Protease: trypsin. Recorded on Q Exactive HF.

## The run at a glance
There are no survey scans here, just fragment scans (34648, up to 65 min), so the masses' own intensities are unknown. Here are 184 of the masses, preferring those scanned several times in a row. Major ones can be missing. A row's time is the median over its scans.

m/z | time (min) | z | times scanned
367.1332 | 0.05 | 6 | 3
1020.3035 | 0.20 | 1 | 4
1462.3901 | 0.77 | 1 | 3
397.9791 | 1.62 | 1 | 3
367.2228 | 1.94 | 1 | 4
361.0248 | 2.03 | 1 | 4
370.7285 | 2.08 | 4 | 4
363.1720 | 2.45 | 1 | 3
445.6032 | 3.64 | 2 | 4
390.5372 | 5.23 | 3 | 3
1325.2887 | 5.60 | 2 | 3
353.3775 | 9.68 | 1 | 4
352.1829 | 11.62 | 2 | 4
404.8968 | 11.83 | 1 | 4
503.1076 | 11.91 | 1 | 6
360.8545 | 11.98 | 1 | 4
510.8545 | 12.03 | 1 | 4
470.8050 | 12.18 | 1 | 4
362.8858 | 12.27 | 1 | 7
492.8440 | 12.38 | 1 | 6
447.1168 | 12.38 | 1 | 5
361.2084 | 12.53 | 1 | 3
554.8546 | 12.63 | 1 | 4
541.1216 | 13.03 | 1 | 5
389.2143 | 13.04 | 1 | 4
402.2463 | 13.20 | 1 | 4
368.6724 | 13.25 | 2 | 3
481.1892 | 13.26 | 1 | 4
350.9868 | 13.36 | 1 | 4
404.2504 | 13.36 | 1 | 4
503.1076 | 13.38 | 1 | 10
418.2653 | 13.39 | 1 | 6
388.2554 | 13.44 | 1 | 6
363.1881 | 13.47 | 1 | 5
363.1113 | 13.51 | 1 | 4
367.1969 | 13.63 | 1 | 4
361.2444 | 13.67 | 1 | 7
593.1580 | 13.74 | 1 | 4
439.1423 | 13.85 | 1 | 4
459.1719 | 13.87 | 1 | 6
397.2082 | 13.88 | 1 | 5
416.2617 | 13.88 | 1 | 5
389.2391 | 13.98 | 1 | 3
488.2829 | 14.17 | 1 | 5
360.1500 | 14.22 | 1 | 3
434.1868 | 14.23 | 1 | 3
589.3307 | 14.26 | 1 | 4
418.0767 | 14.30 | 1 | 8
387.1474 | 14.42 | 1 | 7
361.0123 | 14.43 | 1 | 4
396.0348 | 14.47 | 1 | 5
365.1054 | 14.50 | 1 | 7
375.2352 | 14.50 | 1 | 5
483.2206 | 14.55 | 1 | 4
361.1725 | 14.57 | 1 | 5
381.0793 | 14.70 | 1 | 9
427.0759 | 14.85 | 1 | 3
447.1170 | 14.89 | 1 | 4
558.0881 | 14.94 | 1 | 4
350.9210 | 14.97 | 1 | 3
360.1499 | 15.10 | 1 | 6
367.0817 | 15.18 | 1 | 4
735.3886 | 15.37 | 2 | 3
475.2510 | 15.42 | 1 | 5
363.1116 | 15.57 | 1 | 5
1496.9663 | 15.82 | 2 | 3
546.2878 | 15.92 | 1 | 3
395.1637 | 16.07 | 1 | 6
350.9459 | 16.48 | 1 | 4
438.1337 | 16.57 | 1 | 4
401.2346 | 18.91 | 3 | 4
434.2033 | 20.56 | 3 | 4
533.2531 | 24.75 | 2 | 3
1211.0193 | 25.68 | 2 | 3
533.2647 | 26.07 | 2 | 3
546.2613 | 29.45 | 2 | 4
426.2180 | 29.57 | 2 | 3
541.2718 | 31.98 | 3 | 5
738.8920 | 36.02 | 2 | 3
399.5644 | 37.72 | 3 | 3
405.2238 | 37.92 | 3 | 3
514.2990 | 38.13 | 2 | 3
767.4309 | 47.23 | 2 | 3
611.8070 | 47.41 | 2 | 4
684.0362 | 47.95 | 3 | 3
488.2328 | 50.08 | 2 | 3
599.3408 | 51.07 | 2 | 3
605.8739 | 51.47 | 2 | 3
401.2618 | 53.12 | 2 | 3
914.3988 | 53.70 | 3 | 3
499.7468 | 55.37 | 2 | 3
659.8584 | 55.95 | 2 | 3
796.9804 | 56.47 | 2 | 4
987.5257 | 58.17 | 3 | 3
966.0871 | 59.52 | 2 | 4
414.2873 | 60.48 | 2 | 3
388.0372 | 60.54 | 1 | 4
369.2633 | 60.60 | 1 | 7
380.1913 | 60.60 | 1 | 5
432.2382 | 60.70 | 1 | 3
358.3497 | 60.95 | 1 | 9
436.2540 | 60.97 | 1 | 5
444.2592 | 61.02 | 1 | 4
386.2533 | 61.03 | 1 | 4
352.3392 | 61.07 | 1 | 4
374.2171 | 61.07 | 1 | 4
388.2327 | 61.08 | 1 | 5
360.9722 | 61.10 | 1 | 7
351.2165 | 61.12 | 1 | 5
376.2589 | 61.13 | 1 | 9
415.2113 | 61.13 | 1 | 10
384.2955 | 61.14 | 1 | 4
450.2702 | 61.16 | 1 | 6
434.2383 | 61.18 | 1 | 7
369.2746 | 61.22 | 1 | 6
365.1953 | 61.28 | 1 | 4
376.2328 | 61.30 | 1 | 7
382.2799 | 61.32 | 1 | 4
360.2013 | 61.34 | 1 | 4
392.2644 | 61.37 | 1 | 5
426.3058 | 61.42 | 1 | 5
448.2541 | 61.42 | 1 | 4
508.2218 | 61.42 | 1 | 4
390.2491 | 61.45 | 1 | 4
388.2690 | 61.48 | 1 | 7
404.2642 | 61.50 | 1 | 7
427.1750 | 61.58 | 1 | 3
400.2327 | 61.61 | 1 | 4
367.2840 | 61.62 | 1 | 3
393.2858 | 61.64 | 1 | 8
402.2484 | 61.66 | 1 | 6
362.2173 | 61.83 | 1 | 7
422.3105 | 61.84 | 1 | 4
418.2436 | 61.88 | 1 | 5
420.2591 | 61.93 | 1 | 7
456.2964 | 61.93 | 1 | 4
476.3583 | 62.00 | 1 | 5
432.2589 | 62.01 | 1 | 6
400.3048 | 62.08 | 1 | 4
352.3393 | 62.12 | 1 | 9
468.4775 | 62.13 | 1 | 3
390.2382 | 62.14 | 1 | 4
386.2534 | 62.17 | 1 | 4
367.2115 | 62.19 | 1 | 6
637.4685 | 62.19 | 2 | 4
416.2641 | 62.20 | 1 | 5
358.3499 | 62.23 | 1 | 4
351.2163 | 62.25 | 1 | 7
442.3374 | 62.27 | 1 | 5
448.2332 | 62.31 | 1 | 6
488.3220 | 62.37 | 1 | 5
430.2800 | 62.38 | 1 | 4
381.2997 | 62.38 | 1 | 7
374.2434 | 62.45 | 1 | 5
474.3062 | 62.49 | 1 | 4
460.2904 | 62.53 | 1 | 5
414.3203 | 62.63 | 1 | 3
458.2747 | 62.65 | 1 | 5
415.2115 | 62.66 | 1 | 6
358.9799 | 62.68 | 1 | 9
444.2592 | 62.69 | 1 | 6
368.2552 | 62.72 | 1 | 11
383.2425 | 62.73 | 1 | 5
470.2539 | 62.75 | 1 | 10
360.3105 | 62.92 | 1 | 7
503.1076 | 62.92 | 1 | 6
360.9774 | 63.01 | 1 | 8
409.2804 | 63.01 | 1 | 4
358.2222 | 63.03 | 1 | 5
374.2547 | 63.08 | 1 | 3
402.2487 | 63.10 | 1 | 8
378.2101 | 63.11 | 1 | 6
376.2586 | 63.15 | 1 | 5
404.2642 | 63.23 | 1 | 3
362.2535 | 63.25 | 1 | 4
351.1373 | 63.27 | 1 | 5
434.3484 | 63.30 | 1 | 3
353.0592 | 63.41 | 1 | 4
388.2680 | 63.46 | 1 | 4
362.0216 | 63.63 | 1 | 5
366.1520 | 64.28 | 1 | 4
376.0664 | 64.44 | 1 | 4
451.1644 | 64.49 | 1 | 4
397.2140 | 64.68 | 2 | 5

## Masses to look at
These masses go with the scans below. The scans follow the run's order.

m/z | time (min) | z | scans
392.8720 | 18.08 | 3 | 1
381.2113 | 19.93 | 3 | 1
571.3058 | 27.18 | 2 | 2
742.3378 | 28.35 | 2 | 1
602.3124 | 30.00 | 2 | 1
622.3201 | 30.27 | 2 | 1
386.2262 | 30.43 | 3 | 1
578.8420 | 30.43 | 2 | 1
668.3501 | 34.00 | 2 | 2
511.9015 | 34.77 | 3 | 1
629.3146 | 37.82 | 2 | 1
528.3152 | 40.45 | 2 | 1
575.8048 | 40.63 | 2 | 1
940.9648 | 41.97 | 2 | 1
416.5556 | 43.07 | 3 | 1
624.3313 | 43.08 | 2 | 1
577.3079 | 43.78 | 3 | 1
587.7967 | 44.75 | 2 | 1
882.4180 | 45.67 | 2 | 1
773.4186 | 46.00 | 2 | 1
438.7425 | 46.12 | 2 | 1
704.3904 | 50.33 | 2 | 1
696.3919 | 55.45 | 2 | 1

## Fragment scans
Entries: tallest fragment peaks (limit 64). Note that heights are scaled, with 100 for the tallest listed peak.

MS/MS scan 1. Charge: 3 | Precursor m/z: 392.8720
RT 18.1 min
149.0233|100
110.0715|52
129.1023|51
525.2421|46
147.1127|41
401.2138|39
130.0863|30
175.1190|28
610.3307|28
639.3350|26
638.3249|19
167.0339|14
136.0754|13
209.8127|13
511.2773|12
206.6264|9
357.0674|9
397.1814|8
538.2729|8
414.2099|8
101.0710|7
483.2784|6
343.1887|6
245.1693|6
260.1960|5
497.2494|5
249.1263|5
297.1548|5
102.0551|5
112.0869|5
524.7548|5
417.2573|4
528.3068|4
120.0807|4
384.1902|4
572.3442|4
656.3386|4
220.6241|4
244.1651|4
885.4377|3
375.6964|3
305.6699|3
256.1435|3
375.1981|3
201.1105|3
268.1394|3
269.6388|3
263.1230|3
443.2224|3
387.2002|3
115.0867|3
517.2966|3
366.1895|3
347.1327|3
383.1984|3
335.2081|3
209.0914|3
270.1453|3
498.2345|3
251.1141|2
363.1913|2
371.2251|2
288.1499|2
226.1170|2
Fragment matches: 175.1190 = y1 +R; 401.2138 = y3 +PE; 201.1105 = y3^2; 538.2729 = y4 +H; 269.6388 = y4^2; 343.1887 = b2 +RW; 220.6241 = b3^2 +P; 511.2773 = b4 +A; 256.1435 = b4^2; 639.3350 = b5 +Q; 384.1902 = y3-NH3; 387.2002 = precursor-NH3^3; 297.1548 = internal-PAQ; 101.0710 = imm(Q); 102.0551 = imm(E); 110.0715 = imm(H); 112.0869 = imm(R-NH3)
Rank 1: RWPAQHPER
Chance of being right: 0.99

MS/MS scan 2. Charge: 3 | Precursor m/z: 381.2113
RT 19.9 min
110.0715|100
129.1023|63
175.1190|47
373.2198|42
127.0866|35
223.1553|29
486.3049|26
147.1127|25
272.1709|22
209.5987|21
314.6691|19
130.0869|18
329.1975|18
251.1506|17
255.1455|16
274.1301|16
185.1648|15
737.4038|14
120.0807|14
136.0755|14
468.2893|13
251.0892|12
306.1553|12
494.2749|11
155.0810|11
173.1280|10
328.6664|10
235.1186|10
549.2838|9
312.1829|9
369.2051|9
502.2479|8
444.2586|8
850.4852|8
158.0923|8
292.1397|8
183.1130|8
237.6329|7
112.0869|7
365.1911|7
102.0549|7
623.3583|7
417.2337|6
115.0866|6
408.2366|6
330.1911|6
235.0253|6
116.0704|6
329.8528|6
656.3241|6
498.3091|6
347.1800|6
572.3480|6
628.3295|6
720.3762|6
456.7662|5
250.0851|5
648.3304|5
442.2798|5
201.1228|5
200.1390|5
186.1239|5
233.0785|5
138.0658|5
Fragment matches: 175.1190 = y1 +R; 272.1709 = y2 +P; 373.2198 = y3 +T; 486.3049 = y4 +L; 623.3583 = y5 +H; 312.1829 = y5^2; 737.4038 = y6 +N; 369.2051 = y6^2; 850.4852 = y7 +I; 494.2749 = y8^2 +H; 329.8528 = y8^3; 155.0810 = b2 +GP; 292.1397 = b3 +H; 656.3241 = b6 +INH; 328.6664 = b6^2; 158.0923 = y1-NH3; 255.1455 = y2-NH3; 468.2893 = y4-H2O; 720.3762 = y6-NH3; 417.2337 = y7-NH3^2; 274.1301 = b3-H2O; 127.0866 = a2; 628.3295 = a6; 223.1553 = internal-HI-CO; 235.1186 = internal-PH; 251.1506 = internal-HI; 365.1911 = internal-HIN; 502.2479 = internal-HINH; 110.0715 = imm(H); 112.0869 = imm(R-NH3)
Rank 1: GPHINHLTPR
Chance of being right: 0.99

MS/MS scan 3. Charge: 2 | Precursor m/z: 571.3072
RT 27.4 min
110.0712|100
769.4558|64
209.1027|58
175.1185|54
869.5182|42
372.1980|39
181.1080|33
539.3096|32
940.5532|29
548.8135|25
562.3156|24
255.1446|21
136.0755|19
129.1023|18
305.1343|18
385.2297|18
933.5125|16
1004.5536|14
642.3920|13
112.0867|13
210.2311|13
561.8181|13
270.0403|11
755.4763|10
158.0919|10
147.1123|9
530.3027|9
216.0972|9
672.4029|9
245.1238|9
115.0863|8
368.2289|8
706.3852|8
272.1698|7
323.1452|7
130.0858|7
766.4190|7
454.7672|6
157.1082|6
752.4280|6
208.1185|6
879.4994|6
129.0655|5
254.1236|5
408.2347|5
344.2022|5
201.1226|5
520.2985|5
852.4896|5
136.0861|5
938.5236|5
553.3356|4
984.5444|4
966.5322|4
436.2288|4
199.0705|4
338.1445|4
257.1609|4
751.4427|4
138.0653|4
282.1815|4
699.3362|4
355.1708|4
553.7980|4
Fragment matches: 175.1185 = y1 +R; 706.3852 = y6; 933.5125 = y8 +NI; 1004.5536 = y9 +A; 209.1027 = b2 +HA; 323.1452 = b3 +N; 436.2288 = b4 +I; 157.1082 = y1-H2O; 158.0919 = y1-NH3; 257.1609 = y2-NH3; 642.3920 = y6-CH4SO; 755.4763 = y7-CH4SO; 869.5182 = y8-CH4SO; 940.5532 = y9-CH4SO; 305.1343 = b3-H2O; 181.1080 = a2; 408.2347 = a4; 539.3096 = precursor-CH4SO^2; 110.0712 = imm(H); 112.0867 = imm(R-NH3)
Rank 1: HANISVM(+15.99)VVR
Chance of being right: 0.90

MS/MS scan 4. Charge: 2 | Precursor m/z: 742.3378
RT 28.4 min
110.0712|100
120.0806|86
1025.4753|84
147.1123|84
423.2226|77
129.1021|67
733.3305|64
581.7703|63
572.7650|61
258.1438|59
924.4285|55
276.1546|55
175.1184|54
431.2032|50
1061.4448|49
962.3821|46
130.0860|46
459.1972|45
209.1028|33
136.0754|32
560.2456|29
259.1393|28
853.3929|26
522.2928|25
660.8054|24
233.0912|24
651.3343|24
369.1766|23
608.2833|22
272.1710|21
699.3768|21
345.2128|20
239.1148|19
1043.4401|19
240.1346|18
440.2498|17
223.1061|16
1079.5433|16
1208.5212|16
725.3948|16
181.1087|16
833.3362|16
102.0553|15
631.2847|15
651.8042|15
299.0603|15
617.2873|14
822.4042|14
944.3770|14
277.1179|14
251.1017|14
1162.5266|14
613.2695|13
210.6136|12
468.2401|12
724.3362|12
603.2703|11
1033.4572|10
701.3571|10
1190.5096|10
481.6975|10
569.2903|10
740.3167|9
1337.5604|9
Fragment matches: 147.1123 = y1 +K; 276.1546 = y2 +E; 423.2226 = y3 +F; 522.2928 = y4 +V; 651.3343 = y5 +E; 853.3929 = y7 +SD; 924.4285 = y8 +A; 1025.4753 = y9 +T; 1162.5266 = y10 +H; 581.7703 = y10^2; 617.2873 = y11^2 +A; 660.8054 = y12^2 +S; 251.1017 = b2 +YS; 459.1972 = b4 +AH; 560.2456 = b5 +T; 631.2847 = b6 +A; 833.3362 = b8 +SD; 962.3821 = b9 +E; 481.6975 = b9^2; 1061.4448 = b10 +V; 1208.5212 = b11 +F; 1337.5604 = b12 +E; 129.1021 = y1-H2O; 130.0860 = y1-NH3; 258.1438 = y2-H2O; 572.7650 = y10-H2O^2; 608.2833 = y11-H2O^2; 651.8042 = y12-H2O^2; 233.0912 = b2-H2O; 613.2695 = b6-H2O; 944.3770 = b9-H2O; 1043.4401 = b10-H2O; 1190.5096 = b11-H2O; 223.1061 = a2; 431.2032 = a4; 1033.4572 = a10; 733.3305 = precursor-H2O^2; 181.1087 = internal-AH-CO; 209.1028 = internal-AH; 239.1148 = internal-HT; 277.1179 = internal-FE; 102.0553 = imm(E); 110.0712 = imm(H); 120.0806 = imm(F); 136.0754 = imm(Y)
Rank 1: YSAHTASDEVFEK
Chance of being right: 0.99

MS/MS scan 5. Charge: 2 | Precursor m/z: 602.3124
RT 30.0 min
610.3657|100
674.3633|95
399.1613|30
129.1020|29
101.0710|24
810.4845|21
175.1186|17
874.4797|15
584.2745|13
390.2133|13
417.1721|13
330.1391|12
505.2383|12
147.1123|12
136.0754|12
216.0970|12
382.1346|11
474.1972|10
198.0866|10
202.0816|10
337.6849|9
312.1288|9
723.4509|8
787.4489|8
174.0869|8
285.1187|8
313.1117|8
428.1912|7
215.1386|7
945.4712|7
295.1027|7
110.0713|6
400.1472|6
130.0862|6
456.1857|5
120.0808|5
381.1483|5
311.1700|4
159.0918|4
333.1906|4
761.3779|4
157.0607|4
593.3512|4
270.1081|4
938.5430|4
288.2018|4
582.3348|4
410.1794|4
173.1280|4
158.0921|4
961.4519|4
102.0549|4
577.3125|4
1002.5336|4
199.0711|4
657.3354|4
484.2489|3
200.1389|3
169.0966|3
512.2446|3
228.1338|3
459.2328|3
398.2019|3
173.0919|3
Fragment matches: nothing assigned
Rank 1: not identified

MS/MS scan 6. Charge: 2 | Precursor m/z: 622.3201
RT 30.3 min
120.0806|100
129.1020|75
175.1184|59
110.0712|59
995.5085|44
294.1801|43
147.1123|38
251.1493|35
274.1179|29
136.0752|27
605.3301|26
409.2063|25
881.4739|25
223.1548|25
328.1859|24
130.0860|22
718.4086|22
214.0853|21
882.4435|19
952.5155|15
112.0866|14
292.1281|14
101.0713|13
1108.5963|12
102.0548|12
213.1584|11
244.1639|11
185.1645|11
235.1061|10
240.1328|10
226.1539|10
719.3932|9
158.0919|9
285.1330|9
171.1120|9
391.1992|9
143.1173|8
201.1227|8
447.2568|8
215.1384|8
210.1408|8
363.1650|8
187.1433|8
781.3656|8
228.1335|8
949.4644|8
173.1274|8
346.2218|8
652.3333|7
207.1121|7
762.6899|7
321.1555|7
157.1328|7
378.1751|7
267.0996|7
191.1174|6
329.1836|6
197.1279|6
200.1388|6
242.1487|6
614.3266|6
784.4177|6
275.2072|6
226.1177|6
Fragment matches: 147.1123 = y1 +K; 275.2072 = y2 +K; 605.3301 = y5 +SDQ; 718.4086 = y6 +L; 881.4739 = y7 +Y; 952.5155 = y8 +A; 292.1281 = b3 +GSF; 363.1650 = b4 +A; 129.1020 = y1-H2O; 130.0860 = y1-NH3; 274.1179 = b3-H2O; 101.0713 = imm(Q); 120.0806 = imm(F); 136.0752 = imm(Y)
Rank 1: GSFAYLSDQKK
Chance of being right: 0.99

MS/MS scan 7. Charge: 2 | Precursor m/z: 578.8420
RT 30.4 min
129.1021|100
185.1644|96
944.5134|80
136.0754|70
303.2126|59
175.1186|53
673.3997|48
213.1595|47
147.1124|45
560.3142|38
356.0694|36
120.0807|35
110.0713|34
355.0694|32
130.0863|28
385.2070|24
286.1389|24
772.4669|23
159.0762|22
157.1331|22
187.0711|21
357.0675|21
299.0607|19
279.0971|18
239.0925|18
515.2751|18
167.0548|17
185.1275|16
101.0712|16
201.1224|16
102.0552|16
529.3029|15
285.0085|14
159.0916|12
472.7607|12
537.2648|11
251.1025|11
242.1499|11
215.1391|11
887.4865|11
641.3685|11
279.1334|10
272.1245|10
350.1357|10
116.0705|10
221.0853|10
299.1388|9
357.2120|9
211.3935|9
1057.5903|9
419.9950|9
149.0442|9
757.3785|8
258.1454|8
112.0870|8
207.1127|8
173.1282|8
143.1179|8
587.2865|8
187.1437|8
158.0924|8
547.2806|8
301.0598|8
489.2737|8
Fragment matches: 175.1186 = y1 +R; 303.2126 = y2 +K; 489.2737 = y4 +AD; 560.3142 = y5 +A; 673.3997 = y6 +I; 772.4669 = y7 +V; 887.4865 = y8 +D; 944.5134 = y9 +G; 472.7607 = y9^2; 1057.5903 = y10 +L; 529.3029 = y10^2; 213.1595 = b2 +VL; 385.2070 = b4 +GD; 158.0924 = y1-NH3; 185.1644 = a2; 357.2120 = a4; 272.1245 = internal-GDV; 286.1389 = internal-LGD; 112.0870 = imm(R-NH3)
Rank 1: VLGDVIAADKR
Chance of being right: 0.90

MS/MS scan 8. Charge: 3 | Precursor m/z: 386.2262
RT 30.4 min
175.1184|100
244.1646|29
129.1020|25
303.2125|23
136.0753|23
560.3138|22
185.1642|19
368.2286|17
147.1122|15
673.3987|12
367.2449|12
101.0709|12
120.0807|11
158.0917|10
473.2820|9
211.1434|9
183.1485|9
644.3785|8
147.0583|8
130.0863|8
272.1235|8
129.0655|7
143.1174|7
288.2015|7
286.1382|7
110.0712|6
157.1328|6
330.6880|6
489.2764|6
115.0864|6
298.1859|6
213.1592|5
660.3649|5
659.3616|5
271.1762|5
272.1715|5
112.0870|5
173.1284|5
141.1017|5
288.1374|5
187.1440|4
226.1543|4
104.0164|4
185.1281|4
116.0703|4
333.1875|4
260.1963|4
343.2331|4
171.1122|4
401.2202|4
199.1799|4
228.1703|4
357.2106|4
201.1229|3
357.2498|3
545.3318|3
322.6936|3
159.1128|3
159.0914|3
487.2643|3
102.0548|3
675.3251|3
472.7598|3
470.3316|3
The same neutral mass as scan 7, at another charge and at about the same time. Shared peaks include that scan's b2, y1, y2, y4, y5, y6 and y9^2.
Fragment matches: 175.1184 = y1 +R; 303.2125 = y2 +K; 489.2764 = y4 +AD; 560.3138 = y5 +A; 673.3987 = y6 +I; 472.7598 = y9^2 +GDV; 213.1592 = b2 +VL; 158.0917 = y1-NH3; 185.1642 = a2; 272.1235 = internal-GDV; 286.1382 = internal-LGD; 112.0870 = imm(R-NH3)
Rank 1: VLGDVIAADKR
Chance of being right: 0.99

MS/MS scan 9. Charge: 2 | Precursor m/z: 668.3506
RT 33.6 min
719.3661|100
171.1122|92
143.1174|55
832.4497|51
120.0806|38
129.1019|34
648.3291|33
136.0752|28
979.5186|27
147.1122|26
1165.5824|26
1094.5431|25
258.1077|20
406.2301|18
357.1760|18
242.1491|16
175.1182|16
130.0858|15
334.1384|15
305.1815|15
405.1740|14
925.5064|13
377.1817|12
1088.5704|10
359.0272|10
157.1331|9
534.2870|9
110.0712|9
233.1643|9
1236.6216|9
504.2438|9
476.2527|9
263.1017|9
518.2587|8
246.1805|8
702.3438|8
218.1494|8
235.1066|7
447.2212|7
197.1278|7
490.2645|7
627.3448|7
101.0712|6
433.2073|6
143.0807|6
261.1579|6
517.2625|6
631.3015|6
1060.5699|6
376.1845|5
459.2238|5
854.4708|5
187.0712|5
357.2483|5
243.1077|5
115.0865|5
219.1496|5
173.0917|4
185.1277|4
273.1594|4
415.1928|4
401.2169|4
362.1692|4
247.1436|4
Fragment matches: 147.1122 = y1 +K; 218.1494 = y2 +A; 305.1815 = y3 +S; 406.2301 = y4 +T; 534.2870 = y5 +Q; 648.3291 = y6 +N; 719.3661 = y7 +A; 832.4497 = y8 +I; 979.5186 = y9 +F; 490.2645 = y9^2; 1094.5431 = y10 +D; 1165.5824 = y11 +A; 1236.6216 = y12 +A; 171.1122 = b2 +VA; 242.1491 = b3 +A; 357.1760 = b4 +D; 504.2438 = b5 +F; 129.1019 = y1-H2O; 130.0858 = y1-NH3; 517.2625 = y5-NH3; 631.3015 = y6-NH3; 702.3438 = y7-NH3; 143.1174 = a2; 476.2527 = a5; 115.0865 = internal-AA-CO; 143.0807 = internal-AA; 157.1331 = internal-IA-CO; 185.1277 = internal-IA; 187.0712 = internal-AD; 233.1643 = internal-FI-CO; 235.1066 = internal-DF-CO; 243.1077 = internal-NQ; 258.1077 = internal-AAD; 261.1579 = internal-FI; 263.1017 = internal-DF; 334.1384 = internal-ADF; 376.1845 = internal-DFI; 405.1740 = internal-AADF; 415.1928 = internal-ANQT; 447.2212 = internal-ADFI; 101.0712 = imm(Q); 120.0806 = imm(F)
Rank 1: VAADFIANQTSAK
Chance of being right: 0.99

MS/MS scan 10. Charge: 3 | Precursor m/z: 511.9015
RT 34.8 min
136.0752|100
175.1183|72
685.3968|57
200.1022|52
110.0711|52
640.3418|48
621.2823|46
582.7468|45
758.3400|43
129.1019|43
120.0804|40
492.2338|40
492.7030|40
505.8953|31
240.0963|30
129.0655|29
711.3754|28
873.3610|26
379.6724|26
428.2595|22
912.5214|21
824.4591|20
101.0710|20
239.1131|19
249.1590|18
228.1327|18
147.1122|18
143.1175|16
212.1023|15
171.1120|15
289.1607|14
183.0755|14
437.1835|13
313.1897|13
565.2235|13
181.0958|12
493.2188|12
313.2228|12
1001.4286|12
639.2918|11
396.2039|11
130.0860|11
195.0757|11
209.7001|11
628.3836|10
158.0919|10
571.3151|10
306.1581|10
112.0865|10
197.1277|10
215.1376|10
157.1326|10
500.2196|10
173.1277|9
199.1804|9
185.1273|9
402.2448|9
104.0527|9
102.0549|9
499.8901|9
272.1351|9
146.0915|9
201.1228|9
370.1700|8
Fragment matches: 175.1183 = y1 +R; 306.1581 = y2 +M; 492.2338 = y3 +W; 621.2823 = y4 +E; 758.3400 = y5 +H; 379.6724 = y5^2; 873.3610 = y6 +D; 437.1835 = y6^2; 1001.4286 = y7 +Q; 582.7468 = y8^2 +Y; 639.2918 = y9^2 +L; 158.0919 = y1-NH3; 492.7030 = y7-NH3^2; 239.1131 = b2-H2O; 240.0963 = b2-NH3; 101.0710 = a1; 505.8953 = precursor-H2O^3; 102.0549 = imm(E); 104.0527 = imm(M); 110.0711 = imm(H); 112.0865 = imm(R-NH3); 136.0752 = imm(Y)
Rank 1: QQLYQDHEWMR
Chance of being right: 0.99

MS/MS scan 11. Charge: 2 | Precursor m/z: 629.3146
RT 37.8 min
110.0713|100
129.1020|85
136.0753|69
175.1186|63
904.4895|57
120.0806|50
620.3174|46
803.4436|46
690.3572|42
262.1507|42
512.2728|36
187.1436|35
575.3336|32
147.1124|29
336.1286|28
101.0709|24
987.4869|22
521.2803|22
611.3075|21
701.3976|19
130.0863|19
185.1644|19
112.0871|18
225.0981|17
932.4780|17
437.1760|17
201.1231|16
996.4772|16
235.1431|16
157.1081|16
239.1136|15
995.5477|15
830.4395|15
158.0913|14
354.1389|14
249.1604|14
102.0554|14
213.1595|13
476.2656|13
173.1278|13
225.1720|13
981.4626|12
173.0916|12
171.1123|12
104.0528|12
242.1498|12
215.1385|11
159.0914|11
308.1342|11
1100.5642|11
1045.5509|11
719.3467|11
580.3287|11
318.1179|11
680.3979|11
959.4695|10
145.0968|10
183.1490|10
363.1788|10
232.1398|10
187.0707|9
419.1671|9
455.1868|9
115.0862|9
Fragment matches: 175.1186 = y1 +R; 232.1398 = y2 +G; 363.1788 = y3 +M; 476.2656 = y4 +L; 575.3336 = y5 +V; 690.3572 = y6 +D; 803.4436 = y7 +I; 904.4895 = y8 +T; 521.2803 = y9^2 +H; 354.1389 = b3 +ESH; 455.1868 = b4 +T; 157.1081 = y1-H2O; 158.0913 = y1-NH3; 512.2728 = y9-H2O^2; 336.1286 = b3-H2O; 437.1760 = b4-H2O; 102.0554 = a1; 620.3174 = precursor-H2O^2; 185.1644 = internal-VL-CO; 187.1436 = internal-TI-CO; 213.1595 = internal-VL; 215.1385 = internal-TI; 225.0981 = internal-SH; 239.1136 = internal-HT; 104.0528 = imm(M); 110.0713 = imm(H); 112.0871 = imm(R-NH3)
Rank 1: ESHTIDVLMGR
Chance of being right: 0.99

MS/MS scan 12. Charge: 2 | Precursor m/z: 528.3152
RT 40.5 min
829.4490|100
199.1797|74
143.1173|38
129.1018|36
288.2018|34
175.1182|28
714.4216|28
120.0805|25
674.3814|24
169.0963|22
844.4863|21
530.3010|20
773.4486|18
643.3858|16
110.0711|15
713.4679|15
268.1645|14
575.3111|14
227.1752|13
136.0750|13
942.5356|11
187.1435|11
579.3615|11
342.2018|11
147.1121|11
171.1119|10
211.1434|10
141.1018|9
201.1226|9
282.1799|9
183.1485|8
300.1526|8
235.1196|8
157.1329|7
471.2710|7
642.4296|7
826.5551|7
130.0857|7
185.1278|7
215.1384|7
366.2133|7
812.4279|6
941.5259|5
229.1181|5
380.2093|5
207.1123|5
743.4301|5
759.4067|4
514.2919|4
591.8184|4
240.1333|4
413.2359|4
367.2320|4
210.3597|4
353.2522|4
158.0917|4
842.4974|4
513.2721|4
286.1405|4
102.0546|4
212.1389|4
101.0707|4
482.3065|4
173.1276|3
Fragment matches: 175.1182 = y1 +R; 288.2018 = y2 +L; 530.3010 = y4 +NQ; 643.3858 = y5 +I; 714.4216 = y6 +A; 829.4490 = y7 +D; 942.5356 = y8 +I; 227.1752 = b2 +LI; 342.2018 = b3 +D; 413.2359 = b4 +A; 158.0917 = y1-NH3; 513.2721 = y4-NH3; 812.4279 = y7-NH3; 199.1797 = a2; 157.1329 = internal-AI-CO; 185.1278 = internal-AI; 201.1226 = internal-ID-CO; 229.1181 = internal-ID; 300.1526 = internal-IDA; 101.0707 = imm(Q)
Rank 1: LIDAINQLR
Chance of being right: 0.99

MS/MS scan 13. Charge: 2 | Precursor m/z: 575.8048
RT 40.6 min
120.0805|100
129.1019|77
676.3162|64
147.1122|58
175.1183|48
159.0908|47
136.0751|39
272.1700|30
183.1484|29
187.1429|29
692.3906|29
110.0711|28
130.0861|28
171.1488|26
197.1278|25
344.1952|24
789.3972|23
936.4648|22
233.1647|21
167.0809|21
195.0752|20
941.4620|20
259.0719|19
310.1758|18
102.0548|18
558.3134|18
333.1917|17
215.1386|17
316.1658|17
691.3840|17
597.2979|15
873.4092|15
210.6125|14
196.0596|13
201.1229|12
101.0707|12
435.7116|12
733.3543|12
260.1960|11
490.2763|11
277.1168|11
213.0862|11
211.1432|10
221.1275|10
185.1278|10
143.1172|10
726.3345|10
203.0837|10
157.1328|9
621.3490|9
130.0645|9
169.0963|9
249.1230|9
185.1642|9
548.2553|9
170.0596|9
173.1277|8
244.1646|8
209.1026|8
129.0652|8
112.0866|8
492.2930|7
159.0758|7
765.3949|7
Fragment matches: 175.1183 = y1 +R; 548.2553 = y5; 676.3162 = y7 +GA; 789.3972 = y8 +I; 936.4648 = y9 +F; 215.1386 = b2 +IT; 197.1278 = b2-H2O; 344.1952 = b3-H2O; 187.1429 = a2; 112.0866 = imm(R-NH3); 120.0805 = imm(F)
Rank 1: ITFIGAGNMAR
Chance of being right: 0.99

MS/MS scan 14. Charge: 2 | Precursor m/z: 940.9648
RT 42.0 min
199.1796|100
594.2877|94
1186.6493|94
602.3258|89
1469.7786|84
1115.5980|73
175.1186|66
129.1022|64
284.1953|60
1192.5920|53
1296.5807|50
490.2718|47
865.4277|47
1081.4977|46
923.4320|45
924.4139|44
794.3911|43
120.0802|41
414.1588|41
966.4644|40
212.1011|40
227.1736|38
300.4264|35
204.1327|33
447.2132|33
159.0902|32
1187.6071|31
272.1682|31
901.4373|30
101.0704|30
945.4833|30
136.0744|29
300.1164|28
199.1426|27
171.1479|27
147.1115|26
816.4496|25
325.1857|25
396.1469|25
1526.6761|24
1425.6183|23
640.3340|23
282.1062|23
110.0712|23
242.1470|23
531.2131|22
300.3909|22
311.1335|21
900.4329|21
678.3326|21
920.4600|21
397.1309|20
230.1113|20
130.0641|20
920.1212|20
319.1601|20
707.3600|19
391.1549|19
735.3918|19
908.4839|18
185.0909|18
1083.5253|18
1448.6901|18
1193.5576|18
Fragment matches: 147.1115 = y1 +K; 204.1327 = y2 +G; 319.1601 = y3 +D; 447.2132 = y4 +Q; 594.2877 = y5 +F; 707.3600 = y6 +I; 794.3911 = y7 +S; 865.4277 = y8 +A; 966.4644 = y9 +T; 1081.4977 = y10 +D; 1296.5807 = y12 +SQ; 1425.6183 = y13 +E; 1526.6761 = y14 +T; 227.1736 = b2 +II; 284.1953 = b3 +G; 129.1022 = y1-H2O; 199.1796 = a2; 212.1011 = internal-GAT-H2O; 230.1113 = internal-GAT; 242.1470 = internal-IGA; 391.1549 = internal-FQD; 101.0704 = imm(Q); 120.0802 = imm(F)
Rank 1: IIGATESQDTASIFQDGK
Chance of being right: 0.99

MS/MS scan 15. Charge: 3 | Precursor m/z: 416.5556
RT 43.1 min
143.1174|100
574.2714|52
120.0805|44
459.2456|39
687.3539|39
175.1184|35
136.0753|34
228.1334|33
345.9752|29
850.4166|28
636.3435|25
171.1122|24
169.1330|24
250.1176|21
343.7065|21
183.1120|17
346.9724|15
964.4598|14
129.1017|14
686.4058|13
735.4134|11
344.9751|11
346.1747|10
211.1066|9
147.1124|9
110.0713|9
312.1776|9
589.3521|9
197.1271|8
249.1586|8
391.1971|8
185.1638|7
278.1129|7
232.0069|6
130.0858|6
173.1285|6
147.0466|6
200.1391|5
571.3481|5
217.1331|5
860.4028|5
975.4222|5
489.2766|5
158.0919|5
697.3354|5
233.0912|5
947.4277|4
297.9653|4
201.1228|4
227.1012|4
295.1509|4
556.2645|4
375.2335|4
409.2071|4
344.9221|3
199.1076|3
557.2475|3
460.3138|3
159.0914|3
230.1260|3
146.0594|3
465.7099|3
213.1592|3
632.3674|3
Fragment matches: 175.1184 = y1 +R; 312.1776 = y2 +H; 459.2456 = y3 +F; 230.1260 = y3^2; 574.2714 = y4 +D; 687.3539 = y5 +L; 850.4166 = y6 +Y; 964.4598 = y7 +N; 171.1122 = b2 +AV; 158.0919 = y1-NH3; 295.1509 = y2-NH3; 556.2645 = y4-H2O; 557.2475 = y4-NH3; 947.4277 = y7-NH3; 143.1174 = a2; 185.1638 = internal-VL-CO; 200.1391 = internal-LN-CO; 213.1592 = internal-VL; 228.1334 = internal-LN; 250.1176 = internal-NY-CO; 278.1129 = internal-NY; 391.1971 = internal-LNY; 110.0713 = imm(H); 120.0805 = imm(F); 136.0753 = imm(Y)
Rank 1: AVLNYLDFHR
Chance of being right: 0.99

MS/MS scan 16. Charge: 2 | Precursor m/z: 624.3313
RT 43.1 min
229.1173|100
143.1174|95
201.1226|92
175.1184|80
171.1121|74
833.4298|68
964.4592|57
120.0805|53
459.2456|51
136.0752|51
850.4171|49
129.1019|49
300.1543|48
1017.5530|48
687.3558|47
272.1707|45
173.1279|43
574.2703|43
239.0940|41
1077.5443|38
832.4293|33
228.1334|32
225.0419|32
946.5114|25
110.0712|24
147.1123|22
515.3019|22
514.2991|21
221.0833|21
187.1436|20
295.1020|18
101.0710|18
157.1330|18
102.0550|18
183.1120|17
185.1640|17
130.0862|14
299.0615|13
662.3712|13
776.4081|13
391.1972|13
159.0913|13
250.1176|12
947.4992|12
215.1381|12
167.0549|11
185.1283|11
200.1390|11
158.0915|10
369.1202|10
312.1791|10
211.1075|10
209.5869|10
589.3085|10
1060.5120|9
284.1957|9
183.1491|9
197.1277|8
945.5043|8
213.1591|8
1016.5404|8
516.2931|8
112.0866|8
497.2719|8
The same neutral mass as scan 15, in a different charge state and at about the same time. Recurring here: scan 15's b2, y1, y2, y3, y4, y5, y6 and y7.
Fragment matches: 175.1184 = y1 +R; 312.1791 = y2 +H; 459.2456 = y3 +F; 574.2703 = y4 +D; 687.3558 = y5 +L; 850.4171 = y6 +Y; 964.4592 = y7 +N; 1077.5443 = y8 +L; 171.1121 = b2 +AV; 284.1957 = b3 +L; 158.0915 = y1-NH3; 1060.5120 = y8-NH3; 143.1174 = a2; 391.1972 = internal-LNY; 110.0712 = imm(H); 112.0866 = imm(R-NH3); 120.0805 = imm(F); 136.0752 = imm(Y)
Rank 1: AVLNYLDFHR
Chance of being right: 0.99

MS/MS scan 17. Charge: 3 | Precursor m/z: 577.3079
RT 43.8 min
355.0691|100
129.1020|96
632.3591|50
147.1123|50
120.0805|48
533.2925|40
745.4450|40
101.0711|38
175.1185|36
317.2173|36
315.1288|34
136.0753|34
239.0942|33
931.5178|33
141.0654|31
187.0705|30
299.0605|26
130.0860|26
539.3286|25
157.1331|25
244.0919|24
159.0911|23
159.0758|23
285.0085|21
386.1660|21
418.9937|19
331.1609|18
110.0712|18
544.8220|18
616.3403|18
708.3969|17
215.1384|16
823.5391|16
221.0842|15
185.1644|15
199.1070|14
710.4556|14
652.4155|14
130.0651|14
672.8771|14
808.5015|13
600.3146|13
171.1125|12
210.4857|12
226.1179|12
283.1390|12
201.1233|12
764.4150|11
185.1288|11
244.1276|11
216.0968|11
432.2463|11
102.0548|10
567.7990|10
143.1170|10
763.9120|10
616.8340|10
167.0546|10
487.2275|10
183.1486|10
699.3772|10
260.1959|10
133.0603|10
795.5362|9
Fragment matches: 147.1123 = y1 +K; 260.1959 = y2 +L; 317.2173 = y3 +G; 432.2463 = y4 +D; 533.2925 = y5 +T; 632.3591 = y6 +V; 745.4450 = y7 +L; 931.5178 = y8 +W; 616.3403 = y11^2 +GDK; 672.8771 = y12^2 +I; 708.3969 = y13^2 +A; 187.0705 = b2 +AD; 315.1288 = b3 +Q; 386.1660 = b4 +A; 129.1020 = y1-H2O; 130.0860 = y1-NH3; 763.9120 = y14-NH3^2; 159.0758 = a2; 487.2275 = internal-GDKW; 101.0711 = imm(Q); 159.0911 = imm(W); 764.4150 = y14-NH3^2+i
Rank 1: ADQAIGDKWLVTDGLK
Chance of being right: 0.99

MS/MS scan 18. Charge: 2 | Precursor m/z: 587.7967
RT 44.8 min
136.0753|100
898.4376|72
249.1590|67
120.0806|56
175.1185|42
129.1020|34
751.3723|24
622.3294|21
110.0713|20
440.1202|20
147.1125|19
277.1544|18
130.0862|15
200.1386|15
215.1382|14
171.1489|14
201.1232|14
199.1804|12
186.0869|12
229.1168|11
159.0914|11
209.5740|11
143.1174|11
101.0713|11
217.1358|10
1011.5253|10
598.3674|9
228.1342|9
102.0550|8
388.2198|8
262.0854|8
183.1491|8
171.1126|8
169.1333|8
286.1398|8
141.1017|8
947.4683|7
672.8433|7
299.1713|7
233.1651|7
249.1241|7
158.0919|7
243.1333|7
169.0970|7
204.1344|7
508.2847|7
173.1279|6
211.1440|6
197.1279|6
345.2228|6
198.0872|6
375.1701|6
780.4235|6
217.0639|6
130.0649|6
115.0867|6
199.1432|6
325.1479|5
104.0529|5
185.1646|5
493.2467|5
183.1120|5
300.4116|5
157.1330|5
Fragment matches: 175.1185 = y1 +R; 345.2228 = y3 +AV; 508.2847 = y4 +Y; 622.3294 = y5 +N; 751.3723 = y6 +E; 898.4376 = y7 +F; 1011.5253 = y8 +L; 277.1544 = b2 +YL; 158.0919 = y1-NH3; 249.1590 = a2; 143.1174 = internal-AV-CO; 171.1126 = internal-AV; 102.0550 = imm(E); 120.0806 = imm(F); 136.0753 = imm(Y)
Rank 1: YLFENYAVR
Chance of being right: 0.99

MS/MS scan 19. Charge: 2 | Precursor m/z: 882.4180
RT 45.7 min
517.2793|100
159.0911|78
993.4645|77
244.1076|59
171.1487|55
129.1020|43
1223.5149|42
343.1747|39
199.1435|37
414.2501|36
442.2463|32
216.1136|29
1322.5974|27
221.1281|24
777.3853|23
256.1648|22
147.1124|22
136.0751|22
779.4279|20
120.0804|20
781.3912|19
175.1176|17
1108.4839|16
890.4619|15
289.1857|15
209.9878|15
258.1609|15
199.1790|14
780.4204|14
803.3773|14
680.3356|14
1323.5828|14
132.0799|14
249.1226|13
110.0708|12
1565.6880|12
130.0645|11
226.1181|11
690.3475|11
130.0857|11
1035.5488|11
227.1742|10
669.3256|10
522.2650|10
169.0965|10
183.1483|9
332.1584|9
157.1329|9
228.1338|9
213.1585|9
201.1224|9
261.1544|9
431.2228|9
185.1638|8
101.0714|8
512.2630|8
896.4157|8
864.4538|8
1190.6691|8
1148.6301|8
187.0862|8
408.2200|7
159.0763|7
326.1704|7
Fragment matches: 147.1124 = y1 +K; 289.1857 = y3 +AA; 517.2793 = y5 +PM; 680.3356 = y6 +Y; 781.3912 = y7 +T; 896.4157 = y8 +D; 993.4645 = y9 +P; 1108.4839 = y10 +D; 1223.5149 = y11 +D; 1322.5974 = y12 +V; 1565.6880 = y14 +GW; 199.1435 = b2 +VV; 256.1648 = b3 +G; 442.2463 = b4 +W; 129.1020 = y1-H2O; 130.0857 = y1-NH3; 201.1224 = y2-NH3; 171.1487 = a2; 414.2501 = a4; 216.1136 = internal-GW-CO; 244.1076 = internal-GW; 343.1747 = internal-VGW; 136.0751 = imm(Y); 159.0911 = imm(W)
Rank 1: VVGWVDDPDTYPMAAK
Chance of being right: 0.99

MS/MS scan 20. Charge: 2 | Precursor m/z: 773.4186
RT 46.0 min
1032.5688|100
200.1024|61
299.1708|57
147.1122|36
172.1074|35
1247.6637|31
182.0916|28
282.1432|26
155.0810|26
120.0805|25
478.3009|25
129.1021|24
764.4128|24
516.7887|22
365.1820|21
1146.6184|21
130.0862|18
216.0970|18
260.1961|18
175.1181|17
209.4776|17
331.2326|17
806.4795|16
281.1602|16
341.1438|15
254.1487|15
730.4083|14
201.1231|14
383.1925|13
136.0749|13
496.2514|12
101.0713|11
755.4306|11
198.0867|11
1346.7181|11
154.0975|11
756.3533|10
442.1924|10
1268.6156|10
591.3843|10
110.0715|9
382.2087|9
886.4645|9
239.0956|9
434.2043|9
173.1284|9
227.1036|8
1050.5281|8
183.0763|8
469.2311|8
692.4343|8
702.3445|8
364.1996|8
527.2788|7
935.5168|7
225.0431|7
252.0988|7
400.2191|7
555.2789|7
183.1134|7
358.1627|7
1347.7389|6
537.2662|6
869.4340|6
Fragment matches: 147.1122 = y1 +K; 260.1961 = y2 +I; 331.2326 = y3 +A; 478.3009 = y4 +F; 591.3843 = y5 +L; 692.4343 = y6 +T; 806.4795 = y7 +N; 935.5168 = y8 +Q(+0.98); 1032.5688 = y9 +P; 516.7887 = y9^2; 1146.6184 = y10 +N; 1247.6637 = y11 +T; 1346.7181 = y12 +V; 200.1024 = b2 +QA; 299.1708 = b3 +V; 400.2191 = b4 +T; 129.1021 = y1-H2O; 130.0862 = y1-NH3; 182.0916 = b2-H2O; 183.0763 = b2-NH3; 281.1602 = b3-H2O; 282.1432 = b3-NH3; 382.2087 = b4-H2O; 383.1925 = b4-NH3; 496.2514 = b5-H2O; 1050.5281 = b10-H2O; 1268.6156 = b12-H2O; 101.0713 = a1; 172.1074 = a2; 764.4128 = precursor-H2O^2; 173.1284 = internal-VT-CO; 183.1134 = internal-VT-H2O; 198.0867 = internal-TN-H2O; 201.1231 = internal-VT; 216.0970 = internal-TN; 227.1036 = internal-PQ(+0.98); 341.1438 = internal-NPQ(+0.98); 442.1924 = internal-TNPQ(+0.98); 555.2789 = internal-PQ(+0.98)NTL; 702.3445 = internal-PQ(+0.98)NTLF; 120.0805 = imm(F)
Rank 1: QAVTNPQ(+0.98)NTLFAIK
Chance of being right: 0.70
Competing matches: QAVTNPQN(+0.98)TLFAIK (0.25)

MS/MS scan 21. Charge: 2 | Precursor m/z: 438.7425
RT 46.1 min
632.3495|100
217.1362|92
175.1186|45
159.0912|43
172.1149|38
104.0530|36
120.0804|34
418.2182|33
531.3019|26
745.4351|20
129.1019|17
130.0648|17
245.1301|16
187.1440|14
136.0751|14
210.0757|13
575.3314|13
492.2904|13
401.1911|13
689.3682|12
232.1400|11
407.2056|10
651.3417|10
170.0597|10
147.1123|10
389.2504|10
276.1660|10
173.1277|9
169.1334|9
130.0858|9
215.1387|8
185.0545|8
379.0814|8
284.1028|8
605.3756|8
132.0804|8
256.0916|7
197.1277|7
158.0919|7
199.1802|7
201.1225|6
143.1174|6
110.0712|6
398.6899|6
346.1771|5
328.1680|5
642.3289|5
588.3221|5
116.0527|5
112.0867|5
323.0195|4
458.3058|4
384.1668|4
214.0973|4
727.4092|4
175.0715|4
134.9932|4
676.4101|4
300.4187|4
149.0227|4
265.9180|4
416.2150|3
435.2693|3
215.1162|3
Fragment matches: 175.1186 = y1 +R; 232.1400 = y2 +G; 418.2182 = y3 +W; 531.3019 = y4 +I; 632.3495 = y5 +T; 745.4351 = y6 +L; 245.1301 = b2 +ML; 346.1771 = b3 +T; 158.0919 = y1-NH3; 215.1162 = y2-NH3; 401.1911 = y3-NH3; 328.1680 = b3-H2O; 217.1362 = a2; 187.1440 = internal-LT-CO; 197.1277 = internal-LT-H2O; 215.1387 = internal-LT; 104.0530 = imm(M); 112.0867 = imm(R-NH3); 159.0912 = imm(W)
Rank 1: MLTIWGR
Chance of being right: 0.99

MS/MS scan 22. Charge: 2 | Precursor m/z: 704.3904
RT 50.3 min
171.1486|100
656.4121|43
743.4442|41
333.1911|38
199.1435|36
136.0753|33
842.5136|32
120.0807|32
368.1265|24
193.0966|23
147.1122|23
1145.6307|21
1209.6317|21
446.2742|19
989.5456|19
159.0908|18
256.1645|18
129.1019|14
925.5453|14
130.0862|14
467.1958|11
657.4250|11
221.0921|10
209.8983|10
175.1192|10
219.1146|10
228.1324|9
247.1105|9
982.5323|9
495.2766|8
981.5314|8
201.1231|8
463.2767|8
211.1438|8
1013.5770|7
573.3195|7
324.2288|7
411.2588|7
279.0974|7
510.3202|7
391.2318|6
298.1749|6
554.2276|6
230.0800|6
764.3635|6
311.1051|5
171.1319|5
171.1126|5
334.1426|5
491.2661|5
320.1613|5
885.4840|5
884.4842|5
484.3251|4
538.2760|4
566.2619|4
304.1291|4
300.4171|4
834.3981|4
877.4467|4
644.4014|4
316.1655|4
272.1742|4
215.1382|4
Fragment matches: 147.1122 = y1 +K; 333.1911 = y2 +W; 446.2742 = y3 +L; 656.4121 = y5 +PL; 743.4442 = y6 +S; 842.5136 = y7 +V; 989.5456 = y8 +M(+15.99); 495.2766 = y8^2; 1209.6317 = y10 +GY; 199.1435 = b2 +VV; 256.1645 = b3 +G; 566.2619 = b5 +YM(+15.99); 129.1019 = y1-H2O; 130.0862 = y1-NH3; 316.1655 = y2-NH3; 925.5453 = y8-CH4SO; 463.2767 = y8-CH4SO^2; 1145.6307 = y10-CH4SO; 171.1486 = a2; 193.0966 = internal-GY-CO; 211.1438 = internal-PL; 219.1146 = internal-M(+15.99)V-CO; 221.0921 = internal-GY; 247.1105 = internal-M(+15.99)V; 298.1749 = internal-SPL; 311.1051 = internal-YM(+15.99); 320.1613 = internal-VGY; 324.2288 = internal-PLL; 334.1426 = internal-M(+15.99)VS; 368.1265 = internal-GYM(+15.99); 411.2588 = internal-SPLL; 467.1958 = internal-VGYM(+15.99); 136.0753 = imm(Y); 159.0908 = imm(W)
Rank 1: VVGYM(+15.99)VSPLLWK
Chance of being right: 0.99

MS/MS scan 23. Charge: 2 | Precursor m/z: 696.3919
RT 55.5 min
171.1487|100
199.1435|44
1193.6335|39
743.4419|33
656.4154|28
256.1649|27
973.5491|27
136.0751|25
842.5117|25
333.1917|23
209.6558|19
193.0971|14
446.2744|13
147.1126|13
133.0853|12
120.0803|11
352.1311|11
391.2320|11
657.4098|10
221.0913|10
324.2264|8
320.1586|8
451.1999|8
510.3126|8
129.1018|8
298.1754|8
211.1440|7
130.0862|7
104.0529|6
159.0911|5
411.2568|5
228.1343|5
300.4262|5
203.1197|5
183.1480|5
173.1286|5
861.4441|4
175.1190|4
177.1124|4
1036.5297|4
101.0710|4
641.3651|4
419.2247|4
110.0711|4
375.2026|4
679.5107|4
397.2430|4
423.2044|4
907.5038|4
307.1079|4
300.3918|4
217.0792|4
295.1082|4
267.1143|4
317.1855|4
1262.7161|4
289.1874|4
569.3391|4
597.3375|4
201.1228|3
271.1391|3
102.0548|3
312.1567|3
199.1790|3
Against scan 22, the neutral mass is about 16.00 Da lighter. Shared peaks include that scan's b2, b3, y1, y2, y3, y5, y6 and y7. Shifted by that mass: that scan's y8 to 973.5491, y10 to 1193.6335.
Fragment matches: 147.1126 = y1 +K; 333.1917 = y2 +W; 446.2744 = y3 +L; 656.4154 = y5 +PL; 743.4419 = y6 +S; 842.5117 = y7 +V; 973.5491 = y8 +M; 1193.6335 = y10 +GY; 199.1435 = b2 +VV; 256.1649 = b3 +G; 419.2247 = b4 +Y; 129.1018 = y1-H2O; 130.0862 = y1-NH3; 171.1487 = a2; 391.2320 = a4; 183.1480 = internal-PL-CO; 193.0971 = internal-GY-CO; 211.1440 = internal-PL; 221.0913 = internal-GY; 267.1143 = internal-YM-CO; 295.1082 = internal-YM; 298.1754 = internal-SPL; 320.1586 = internal-VGY; 324.2264 = internal-PLL; 352.1311 = internal-GYM; 397.2430 = internal-VSPL; 411.2568 = internal-SPLL; 451.1999 = internal-VGYM; 104.0529 = imm(M); 136.0751 = imm(Y); 159.0911 = imm(W)
Rank 1: VVGYMVSPLLWK
Chance of being right: 0.99

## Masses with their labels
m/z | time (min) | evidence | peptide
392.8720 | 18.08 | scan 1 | RWPAQHPER
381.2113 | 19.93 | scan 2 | GPHINHLTPR
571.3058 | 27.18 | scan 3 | HANISVM(+15.99)VVR
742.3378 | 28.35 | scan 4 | YSAHTASDEVFEK
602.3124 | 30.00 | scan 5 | not assigned
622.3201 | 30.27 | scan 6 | GSFAYLSDQKK
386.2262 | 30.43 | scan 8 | VLGDVIAADKR
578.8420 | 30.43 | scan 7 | VLGDVIAADKR
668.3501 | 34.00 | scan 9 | VAADFIANQTSAK
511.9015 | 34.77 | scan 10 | QQLYQDHEWMR
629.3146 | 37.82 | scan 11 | ESHTIDVLMGR
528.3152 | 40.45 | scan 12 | LIDAINQLR
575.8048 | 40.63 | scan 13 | ITFIGAGNMAR
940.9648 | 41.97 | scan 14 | IIGATESQDTASIFQDGK
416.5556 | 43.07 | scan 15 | AVLNYLDFHR
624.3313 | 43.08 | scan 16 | AVLNYLDFHR
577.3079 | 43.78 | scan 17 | ADQAIGDKWLVTDGLK
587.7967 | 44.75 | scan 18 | YLFENYAVR
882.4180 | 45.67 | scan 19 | VVGWVDDPDTYPMAAK
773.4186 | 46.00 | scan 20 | QAVTNPQ(+0.98)NTLFAIK (site uncertain)
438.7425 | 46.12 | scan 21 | MLTIWGR
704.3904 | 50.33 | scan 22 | VVGYM(+15.99)VSPLLWK
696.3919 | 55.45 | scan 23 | VVGYMVSPLLWK